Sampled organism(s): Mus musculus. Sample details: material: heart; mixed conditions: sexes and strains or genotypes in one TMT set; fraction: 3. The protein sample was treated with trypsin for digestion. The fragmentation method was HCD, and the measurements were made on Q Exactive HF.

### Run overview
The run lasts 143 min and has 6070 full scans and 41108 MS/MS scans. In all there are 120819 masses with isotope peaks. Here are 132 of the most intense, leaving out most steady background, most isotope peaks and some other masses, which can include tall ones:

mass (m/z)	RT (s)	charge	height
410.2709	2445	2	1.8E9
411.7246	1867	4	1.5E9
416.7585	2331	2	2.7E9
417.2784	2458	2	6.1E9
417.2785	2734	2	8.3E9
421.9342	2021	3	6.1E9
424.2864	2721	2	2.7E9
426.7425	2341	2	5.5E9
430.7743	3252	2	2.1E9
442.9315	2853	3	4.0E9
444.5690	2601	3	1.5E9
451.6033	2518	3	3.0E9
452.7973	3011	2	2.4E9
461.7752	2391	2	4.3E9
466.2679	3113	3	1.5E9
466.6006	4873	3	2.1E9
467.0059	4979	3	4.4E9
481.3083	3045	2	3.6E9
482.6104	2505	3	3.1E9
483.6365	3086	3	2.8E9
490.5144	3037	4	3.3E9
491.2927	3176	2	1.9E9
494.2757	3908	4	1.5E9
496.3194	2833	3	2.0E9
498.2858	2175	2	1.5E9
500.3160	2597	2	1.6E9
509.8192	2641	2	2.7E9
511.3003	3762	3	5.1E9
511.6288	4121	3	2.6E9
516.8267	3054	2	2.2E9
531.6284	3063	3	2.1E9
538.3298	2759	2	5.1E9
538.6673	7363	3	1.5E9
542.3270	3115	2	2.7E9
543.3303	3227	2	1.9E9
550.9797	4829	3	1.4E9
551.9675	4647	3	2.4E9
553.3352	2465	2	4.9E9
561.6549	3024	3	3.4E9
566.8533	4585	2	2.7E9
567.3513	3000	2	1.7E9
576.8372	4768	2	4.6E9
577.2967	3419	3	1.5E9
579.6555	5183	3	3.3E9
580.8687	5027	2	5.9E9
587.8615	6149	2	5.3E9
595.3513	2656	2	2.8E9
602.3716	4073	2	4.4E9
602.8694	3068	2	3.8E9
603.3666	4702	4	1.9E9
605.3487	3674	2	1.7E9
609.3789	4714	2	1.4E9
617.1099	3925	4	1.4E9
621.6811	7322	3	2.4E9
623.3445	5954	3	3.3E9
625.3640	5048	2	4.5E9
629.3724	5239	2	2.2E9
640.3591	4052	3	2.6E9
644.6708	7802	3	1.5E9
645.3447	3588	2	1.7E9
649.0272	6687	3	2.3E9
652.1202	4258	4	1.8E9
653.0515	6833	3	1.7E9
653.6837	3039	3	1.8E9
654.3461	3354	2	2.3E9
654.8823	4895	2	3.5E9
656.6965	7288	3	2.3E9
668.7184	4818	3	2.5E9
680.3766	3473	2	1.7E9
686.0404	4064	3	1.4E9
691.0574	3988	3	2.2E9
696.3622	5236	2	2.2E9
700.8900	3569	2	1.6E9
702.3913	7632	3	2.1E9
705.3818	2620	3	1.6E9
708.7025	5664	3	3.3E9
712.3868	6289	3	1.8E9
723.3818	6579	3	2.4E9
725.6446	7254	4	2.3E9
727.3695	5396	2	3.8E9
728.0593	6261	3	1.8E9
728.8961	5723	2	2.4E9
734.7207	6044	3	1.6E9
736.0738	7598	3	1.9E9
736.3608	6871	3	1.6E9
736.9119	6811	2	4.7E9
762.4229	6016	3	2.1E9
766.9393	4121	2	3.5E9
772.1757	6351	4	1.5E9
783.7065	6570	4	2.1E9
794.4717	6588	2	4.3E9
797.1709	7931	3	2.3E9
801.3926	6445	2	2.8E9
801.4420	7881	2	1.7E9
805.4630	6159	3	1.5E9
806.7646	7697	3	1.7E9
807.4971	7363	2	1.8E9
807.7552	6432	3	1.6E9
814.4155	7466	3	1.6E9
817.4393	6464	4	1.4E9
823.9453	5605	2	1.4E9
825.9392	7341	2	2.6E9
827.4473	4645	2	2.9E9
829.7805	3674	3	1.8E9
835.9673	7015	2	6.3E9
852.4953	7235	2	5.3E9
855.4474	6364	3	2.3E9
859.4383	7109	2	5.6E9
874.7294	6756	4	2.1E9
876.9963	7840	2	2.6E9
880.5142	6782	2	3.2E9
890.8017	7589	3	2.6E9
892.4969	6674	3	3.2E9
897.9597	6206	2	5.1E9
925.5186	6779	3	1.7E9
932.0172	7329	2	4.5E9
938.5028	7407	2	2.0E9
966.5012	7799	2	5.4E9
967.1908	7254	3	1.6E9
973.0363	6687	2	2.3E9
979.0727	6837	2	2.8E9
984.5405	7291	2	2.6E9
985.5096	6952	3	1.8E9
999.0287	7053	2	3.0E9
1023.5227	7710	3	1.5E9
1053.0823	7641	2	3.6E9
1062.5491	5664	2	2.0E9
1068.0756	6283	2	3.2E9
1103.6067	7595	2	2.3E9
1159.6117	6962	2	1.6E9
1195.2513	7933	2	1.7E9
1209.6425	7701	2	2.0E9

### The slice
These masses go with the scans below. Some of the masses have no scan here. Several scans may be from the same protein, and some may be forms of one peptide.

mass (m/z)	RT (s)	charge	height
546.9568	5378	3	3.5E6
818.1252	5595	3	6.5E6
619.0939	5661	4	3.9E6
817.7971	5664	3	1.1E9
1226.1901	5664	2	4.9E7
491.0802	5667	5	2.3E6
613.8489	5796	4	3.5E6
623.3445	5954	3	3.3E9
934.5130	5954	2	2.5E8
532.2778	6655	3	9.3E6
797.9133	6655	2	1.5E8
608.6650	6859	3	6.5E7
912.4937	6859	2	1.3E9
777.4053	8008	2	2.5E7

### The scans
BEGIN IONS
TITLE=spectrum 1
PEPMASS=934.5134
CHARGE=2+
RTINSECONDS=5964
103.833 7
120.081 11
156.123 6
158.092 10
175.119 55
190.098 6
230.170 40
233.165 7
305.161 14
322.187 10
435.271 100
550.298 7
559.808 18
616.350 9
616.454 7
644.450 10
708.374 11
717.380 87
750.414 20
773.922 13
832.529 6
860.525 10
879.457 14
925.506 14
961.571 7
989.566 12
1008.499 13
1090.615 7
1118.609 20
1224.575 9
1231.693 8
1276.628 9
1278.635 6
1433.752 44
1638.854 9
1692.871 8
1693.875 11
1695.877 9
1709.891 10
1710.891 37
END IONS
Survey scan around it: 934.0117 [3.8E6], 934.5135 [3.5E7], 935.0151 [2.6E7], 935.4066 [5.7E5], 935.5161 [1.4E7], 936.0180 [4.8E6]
Peptide call: [TMT6plex]-GK[TMT6plex]SEEELSDLFR, probability 0.99
What each peak is: immonium F 120.081; y1-17 158.092; y1 175.119; intact tag 230.170; y2-17 305.161; y2 322.187; y3 435.271; y4 550.298; b6^2 559.808; b7^2 616.350; a2 616.454; b2 644.450; b9-18^2 708.374; b9^2 717.380; y6 750.414; b10^2 773.922; a4 832.529; b4 860.525; y7 879.457; precursor-18^2 925.506; a5 961.571; b5 989.566; y8 1008.499; a6 1090.615; b6 1118.609; y10 1224.575; b7 1231.693; b9 1433.752

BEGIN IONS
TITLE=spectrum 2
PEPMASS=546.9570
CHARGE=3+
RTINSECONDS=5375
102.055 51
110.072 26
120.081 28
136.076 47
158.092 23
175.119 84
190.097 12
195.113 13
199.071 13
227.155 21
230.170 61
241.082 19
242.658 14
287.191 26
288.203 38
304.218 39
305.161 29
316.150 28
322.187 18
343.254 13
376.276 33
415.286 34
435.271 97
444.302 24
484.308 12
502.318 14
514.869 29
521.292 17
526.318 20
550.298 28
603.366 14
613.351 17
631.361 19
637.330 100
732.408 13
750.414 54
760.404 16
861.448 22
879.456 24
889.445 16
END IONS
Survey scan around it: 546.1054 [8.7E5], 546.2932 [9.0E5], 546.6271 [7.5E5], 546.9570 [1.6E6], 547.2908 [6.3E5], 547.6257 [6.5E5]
Against scan 1, this peptide measures about 229.16 Da lighter. The peaks in common include that scan's y1, y2, y3, y4, y6 and y7. Shifted by that mass: scan 1's b2 to 415.286, b4 to 631.361, b5 to 760.404, b6 to 889.445.
Peptide call: GK[TMT6plex]SEEELSDLFR, probability 0.99
What each peak is: immonium E 102.055; immonium F 120.081; y1-17 158.092; y1 175.119; intact tag 230.170; b3-18^2 242.658; y2-17 305.161; int. LSD 316.150; y2 322.187; b2 415.286; y3 435.271; b3-18 484.308; b3 502.318; y4 550.298; a4 603.366; b4-18 613.351; b4 631.361; y5 637.330; y6-18 732.408; y6 750.414; b5 760.404; y7-18 861.448; y7 879.456; b6 889.445

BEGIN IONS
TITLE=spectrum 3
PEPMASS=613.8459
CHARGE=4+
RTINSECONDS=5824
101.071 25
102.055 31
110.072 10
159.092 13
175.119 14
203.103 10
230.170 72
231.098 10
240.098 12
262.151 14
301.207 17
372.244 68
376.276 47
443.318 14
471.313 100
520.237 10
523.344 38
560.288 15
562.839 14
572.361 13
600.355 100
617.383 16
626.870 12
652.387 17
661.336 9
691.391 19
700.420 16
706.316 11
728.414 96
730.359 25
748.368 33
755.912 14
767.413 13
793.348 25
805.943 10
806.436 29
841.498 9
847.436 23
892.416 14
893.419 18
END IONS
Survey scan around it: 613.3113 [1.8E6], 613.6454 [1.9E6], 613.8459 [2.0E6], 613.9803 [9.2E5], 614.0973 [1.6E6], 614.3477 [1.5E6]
Peptide call: [TMT6plex]-AAVEQLTEEQK[TMT6plex]N[Deamidated]EFK[TMT6plex], probability 0.99
What each peak is: immonium Q 101.071; immonium E 102.055; int. TE-28 203.103; intact tag 230.170; int. TE 231.098; b1 301.207; b2 372.244; y1 376.276; a3 443.318; b3 471.313; y2 523.344; y5^2 562.839; a4 572.361; b4 600.355; y6^2 626.870; y3 652.387; y7^2 691.391; a5 700.420; b5 728.414; y8^2 755.912; y4 767.413; y9^2 806.436; b6 841.498

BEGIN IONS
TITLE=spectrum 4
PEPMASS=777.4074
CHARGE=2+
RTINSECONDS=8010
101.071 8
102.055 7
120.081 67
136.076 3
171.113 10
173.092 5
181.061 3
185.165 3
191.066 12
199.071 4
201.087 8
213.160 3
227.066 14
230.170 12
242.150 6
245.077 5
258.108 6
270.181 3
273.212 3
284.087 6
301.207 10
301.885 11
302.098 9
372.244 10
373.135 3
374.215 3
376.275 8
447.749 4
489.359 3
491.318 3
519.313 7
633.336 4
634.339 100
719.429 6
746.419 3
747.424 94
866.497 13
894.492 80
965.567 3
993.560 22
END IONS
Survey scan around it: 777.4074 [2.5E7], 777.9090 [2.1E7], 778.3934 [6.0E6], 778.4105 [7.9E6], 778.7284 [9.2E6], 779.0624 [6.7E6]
Peptide call: [TMT6plex]-AAFDIFVLGAEDG, probability 0.99
What each peak is: immonium E 102.055; immonium F 120.081; int. LG 171.113; int. AE-28 173.092; int. VL-28 185.165; y2 191.066; int. AE 201.087; int. VL 213.160; int. ED-18 227.066; intact tag 230.170; int. LGA 242.150; int. ED 245.077; int. GAE 258.108; int. VLG 270.181; a1 273.212; b1 301.207; y3-18 302.098; b2 372.244; y4-18 373.135; a3 491.318; b3 519.313; b4 634.339; a5 719.429; b5 747.424; a6 866.497; b6 894.492; a7 965.567; b7 993.560

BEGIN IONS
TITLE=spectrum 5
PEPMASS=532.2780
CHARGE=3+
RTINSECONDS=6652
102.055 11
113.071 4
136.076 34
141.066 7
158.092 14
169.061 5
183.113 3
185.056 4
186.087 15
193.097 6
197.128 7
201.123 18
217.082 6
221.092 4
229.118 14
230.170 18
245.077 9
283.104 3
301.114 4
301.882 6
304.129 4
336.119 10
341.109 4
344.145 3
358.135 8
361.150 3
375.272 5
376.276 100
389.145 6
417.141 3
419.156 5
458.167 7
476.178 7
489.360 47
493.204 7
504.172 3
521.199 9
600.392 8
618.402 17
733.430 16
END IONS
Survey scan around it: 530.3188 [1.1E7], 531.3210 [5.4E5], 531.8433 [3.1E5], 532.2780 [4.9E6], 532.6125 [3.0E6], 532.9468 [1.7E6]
Peptide call: NADGYIDLDELK[TMT6plex], probability 0.99
What each peak is: immonium E 102.055; immonium Y 136.076; a2 158.092; b2-17 169.061; b2 186.087; int. GY-28 193.097; int. ID-28 201.123; int. DE-28 217.082; int. GY 221.092; int. ID 229.118; intact tag 230.170; int. DE 245.077; b3-18 283.104; b3 301.114; int. DGY 336.119; b4-17 341.109; int. DLD 344.145; b4 358.135; y1 376.276; y2 489.360; a5 493.204; b5-17 504.172; b5 521.199; y3-18 600.392; y3 618.402; y4 733.430

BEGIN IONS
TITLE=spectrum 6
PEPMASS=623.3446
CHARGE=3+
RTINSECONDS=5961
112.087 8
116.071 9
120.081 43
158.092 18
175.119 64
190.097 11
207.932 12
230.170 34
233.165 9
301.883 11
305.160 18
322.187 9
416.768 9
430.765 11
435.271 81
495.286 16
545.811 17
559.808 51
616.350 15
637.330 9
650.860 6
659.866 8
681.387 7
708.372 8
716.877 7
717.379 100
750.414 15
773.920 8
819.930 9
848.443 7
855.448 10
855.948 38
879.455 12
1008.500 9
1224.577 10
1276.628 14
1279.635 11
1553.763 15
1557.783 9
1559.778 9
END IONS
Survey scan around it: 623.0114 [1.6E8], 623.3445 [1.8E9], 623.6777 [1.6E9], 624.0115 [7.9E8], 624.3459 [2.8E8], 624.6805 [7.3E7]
Same neutral mass as scan 1, in a different charge state and at about the same time. The peaks in common include that scan's b10^2, y1, y2, y3, y6, y7, y8 and y10.
Peptide call: [TMT6plex]-GK[TMT6plex]SEEELSDLFR, probability 0.99
What each peak is: immonium R-17 112.087; immonium F 120.081; y1-17 158.092; y1 175.119; intact tag 230.170; y2-17 305.160; y2 322.187; b4^2 430.765; y3 435.271; b5^2 495.286; b6^2 559.808; b7^2 616.350; y5 637.330; b8-18^2 650.860; b8^2 659.866; b9-18^2 708.372; b9^2 717.379; y6 750.414; b10^2 773.920; y7 879.455; y8 1008.500; y10 1224.577

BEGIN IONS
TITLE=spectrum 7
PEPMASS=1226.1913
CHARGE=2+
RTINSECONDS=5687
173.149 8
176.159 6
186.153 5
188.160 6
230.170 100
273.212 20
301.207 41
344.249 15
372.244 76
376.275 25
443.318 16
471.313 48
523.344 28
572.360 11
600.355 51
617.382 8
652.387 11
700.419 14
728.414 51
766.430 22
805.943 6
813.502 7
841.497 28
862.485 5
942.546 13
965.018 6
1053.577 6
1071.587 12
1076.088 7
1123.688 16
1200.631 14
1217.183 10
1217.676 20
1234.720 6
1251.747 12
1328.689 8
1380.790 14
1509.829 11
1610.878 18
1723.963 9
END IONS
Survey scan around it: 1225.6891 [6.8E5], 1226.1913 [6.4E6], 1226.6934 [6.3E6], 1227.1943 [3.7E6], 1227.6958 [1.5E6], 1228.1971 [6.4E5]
Relative to scan 3, the neutral mass is about 0.99 Da lighter. The peaks in common include that scan's b2, b3, b4, b5, b6, y1, y2 and y3. Shifted by that mass, divided by the ion's charge: that scan's y4 to 766.430, y9^2 to 805.943.
Peptide call: [TMT6plex]-AAVEQLTEEQK[TMT6plex]NEFK[TMT6plex], probability 0.99
What each peak is: intact tag 230.170; a1 273.212; b1 301.207; a2 344.249; b2 372.244; y1 376.275; a3 443.318; b3 471.313; y2 523.344; a4 572.360; b4 600.355; y3 652.387; a5 700.419; b5 728.414; y4 766.430; y9^2 805.943; a6 813.502; b6 841.497; y10^2 862.485; b7 942.546; b13^2 965.018; b8-18 1053.577; b8 1071.587; y14^2 1076.088; y5 1123.688; b9 1200.631; precursor-18^2 1217.183; precursor-17^2 1217.676; y6-17 1234.720; y6 1251.747; b10 1328.689; y7 1380.790; y8 1509.829; y9 1610.878; y10 1723.963

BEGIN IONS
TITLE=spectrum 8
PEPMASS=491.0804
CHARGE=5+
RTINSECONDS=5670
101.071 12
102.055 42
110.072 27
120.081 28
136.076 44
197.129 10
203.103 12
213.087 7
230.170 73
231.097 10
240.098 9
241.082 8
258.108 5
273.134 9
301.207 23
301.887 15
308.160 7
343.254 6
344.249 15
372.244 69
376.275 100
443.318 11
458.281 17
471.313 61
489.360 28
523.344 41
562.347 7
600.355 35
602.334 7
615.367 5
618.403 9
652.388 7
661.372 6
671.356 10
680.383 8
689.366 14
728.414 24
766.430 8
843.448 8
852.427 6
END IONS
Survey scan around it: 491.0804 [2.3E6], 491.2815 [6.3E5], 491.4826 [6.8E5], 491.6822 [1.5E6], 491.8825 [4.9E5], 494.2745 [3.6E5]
Same neutral mass as scan 7, at another charge and at about the same time. Shared peaks include that scan's b2, b3, b4, b5, y1, y2, y3 and y4.
Peptide call: [TMT6plex]-AAVEQLTEEQK[TMT6plex]NEFK[TMT6plex], probability 0.99
What each peak is: immonium Q 101.071; immonium E 102.055; immonium F 120.081; int. TE-28 203.103; int. TE-18 213.087; intact tag 230.170; int. TE 231.097; int. EQ-18 240.098; int. EQ 258.108; b1 301.207; a2 344.249; b2 372.244; y1 376.275; a3 443.318; b3 471.313; y2 523.344; y5^2 562.347; b4 600.355; int. EQK[TMT6plex] 615.367; y3 652.388; b5 728.414; y4 766.430

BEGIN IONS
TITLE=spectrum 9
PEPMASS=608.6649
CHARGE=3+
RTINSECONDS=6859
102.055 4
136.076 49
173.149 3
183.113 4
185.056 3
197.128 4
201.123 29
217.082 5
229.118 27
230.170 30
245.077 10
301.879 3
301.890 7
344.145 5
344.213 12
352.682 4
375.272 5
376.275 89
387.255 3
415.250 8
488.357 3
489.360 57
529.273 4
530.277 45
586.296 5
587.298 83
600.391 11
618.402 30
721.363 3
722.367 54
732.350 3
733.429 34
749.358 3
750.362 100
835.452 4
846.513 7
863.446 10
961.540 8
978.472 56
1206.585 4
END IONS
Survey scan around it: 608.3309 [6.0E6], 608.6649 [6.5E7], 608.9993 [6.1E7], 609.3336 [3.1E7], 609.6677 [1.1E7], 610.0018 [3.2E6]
Compared with scan 5, this peptide measures about 229.16 Da heavier. Recurring here: scan 5's y1, y2, y3 and y4. Moved by the same mass: that scan's b2 to 415.250, b3 to 530.277, b4 to 587.298, b5 to 750.362.
Peptide call: [TMT6plex]-NADGYIDLDELK[TMT6plex], probability 0.99
What each peak is: immonium E 102.055; immonium Y 136.076; int. ID-28 201.123; int. DE-28 217.082; int. ID 229.118; intact tag 230.170; int. DE 245.077; int. DLD 344.145; b1 344.213; y1 376.275; a2 387.255; b2 415.250; y2 489.360; b3 530.277; b4 587.298; y3-18 600.391; y3 618.402; a5 722.367; b5-18 732.350; y4 733.429; b5 750.362; a6 835.452; y5 846.513; b6 863.446; y6 961.540; b7 978.472; b9 1206.585

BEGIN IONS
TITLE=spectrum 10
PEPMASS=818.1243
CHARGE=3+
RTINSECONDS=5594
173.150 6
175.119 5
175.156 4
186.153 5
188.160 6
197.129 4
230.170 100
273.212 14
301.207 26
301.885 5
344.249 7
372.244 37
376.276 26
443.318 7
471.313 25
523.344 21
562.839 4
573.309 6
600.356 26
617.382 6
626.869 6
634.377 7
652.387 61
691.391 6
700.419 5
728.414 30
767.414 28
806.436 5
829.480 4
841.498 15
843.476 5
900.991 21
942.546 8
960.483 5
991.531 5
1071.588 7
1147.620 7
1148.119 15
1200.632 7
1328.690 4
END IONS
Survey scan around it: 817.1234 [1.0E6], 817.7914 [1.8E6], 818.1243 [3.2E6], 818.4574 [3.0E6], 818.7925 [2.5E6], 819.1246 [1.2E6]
The same neutral mass as scan 3, at another charge, but 4 min earlier. The peaks in common include scan 3's y1, y2, y3, y4, y5^2, y6^2, y7^2 and y9^2.
Peptide call: [TMT6plex]-AAVEQLTEEQK[TMT6plex]N[Deamidated]EFK[TMT6plex], probability 0.99
What each peak is: intact tag 230.170; a1 273.212; b1 301.207; a2 344.249; b2 372.244; y1 376.276; a3 443.318; b3 471.313; y2 523.344; y5^2 562.839; b4 600.356; y6^2 626.869; y3-18 634.377; y3 652.387; y7^2 691.391; a5 700.419; b5 728.414; y4 767.414; y9^2 806.436; b6 841.498; b11^2 843.476; b12^2 900.991; b7 942.546; y12^2 991.531; b8 1071.588; b9 1200.632; b10 1328.690

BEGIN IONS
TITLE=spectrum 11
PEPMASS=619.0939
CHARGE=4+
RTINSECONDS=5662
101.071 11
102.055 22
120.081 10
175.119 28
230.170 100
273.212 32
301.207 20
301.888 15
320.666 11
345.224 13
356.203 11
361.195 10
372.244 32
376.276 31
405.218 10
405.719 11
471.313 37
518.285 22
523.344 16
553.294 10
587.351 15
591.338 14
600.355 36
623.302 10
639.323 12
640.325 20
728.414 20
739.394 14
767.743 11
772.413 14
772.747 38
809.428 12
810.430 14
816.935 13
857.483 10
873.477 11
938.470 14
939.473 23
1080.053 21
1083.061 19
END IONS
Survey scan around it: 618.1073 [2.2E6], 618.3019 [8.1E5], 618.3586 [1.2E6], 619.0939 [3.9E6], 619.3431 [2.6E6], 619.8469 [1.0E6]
Relative to scan 7, the neutral mass is about 21.98 Da heavier. Recurring here: scan 7's b1, b2, b3, b4, b5, y1 and y2. Shifted by that mass, divided by the ion's charge: that scan's y9^2 to 816.935, y10^2 to 873.477.
Peptide call: [TMT6plex]-AAVEQLTEEQK[TMT6plex]NEFK[TMT6plex] and a sodium ion in place of a proton (+21.982 Da), position not fixed by the fragments, probability 0.90
What each peak is: immonium Q 101.071; immonium E 102.055; immonium F 120.081; intact tag 230.170; a1 273.212; b1 301.207; b2 372.244; y1 376.276; b3 471.313; y2 523.344; b4 600.355; b5 728.414; y9^2 816.935; y10^2 873.477

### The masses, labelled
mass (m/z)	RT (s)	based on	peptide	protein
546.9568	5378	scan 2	GK[TMT6plex]SEEELSDLFR	Tnnc1
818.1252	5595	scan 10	[TMT6plex]-AAVEQLTEEQK[TMT6plex]N[Deamidated]EFK[TMT6plex]	Tnnc1
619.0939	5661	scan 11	[TMT6plex]-AAVEQLTEEQK[TMT6plex]NEFK[TMT6plex] with a sodium ion in place of a proton (+21.982 Da); the site is not settled	Tnnc1
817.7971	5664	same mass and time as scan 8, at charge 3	[TMT6plex]-AAVEQLTEEQK[TMT6plex]NEFK[TMT6plex]	Tnnc1
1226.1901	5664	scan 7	[TMT6plex]-AAVEQLTEEQK[TMT6plex]NEFK[TMT6plex]	Tnnc1
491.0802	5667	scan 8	[TMT6plex]-AAVEQLTEEQK[TMT6plex]NEFK[TMT6plex]	Tnnc1
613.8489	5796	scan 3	[TMT6plex]-AAVEQLTEEQK[TMT6plex]N[Deamidated]EFK[TMT6plex]	Tnnc1
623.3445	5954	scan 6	[TMT6plex]-GK[TMT6plex]SEEELSDLFR	Tnnc1
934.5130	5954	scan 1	[TMT6plex]-GK[TMT6plex]SEEELSDLFR	Tnnc1
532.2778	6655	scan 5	NADGYIDLDELK[TMT6plex]	Tnnc1
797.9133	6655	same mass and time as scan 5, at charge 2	NADGYIDLDELK[TMT6plex]	Tnnc1
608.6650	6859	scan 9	[TMT6plex]-NADGYIDLDELK[TMT6plex]	Tnnc1
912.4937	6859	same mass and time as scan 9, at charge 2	[TMT6plex]-NADGYIDLDELK[TMT6plex]	Tnnc1
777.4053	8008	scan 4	[TMT6plex]-AAFDIFVLGAEDG	Tnnc1

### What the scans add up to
- Scans 1, 2, 3, 4, 5, 6, 7, 8, 9, 10 and 11: 4 peptides of Troponin C, slow skeletal and cardiac muscles (Tnnc1, P19123). These scans cover residues 7-34, 91-102 and 107-118 of its 161 residues.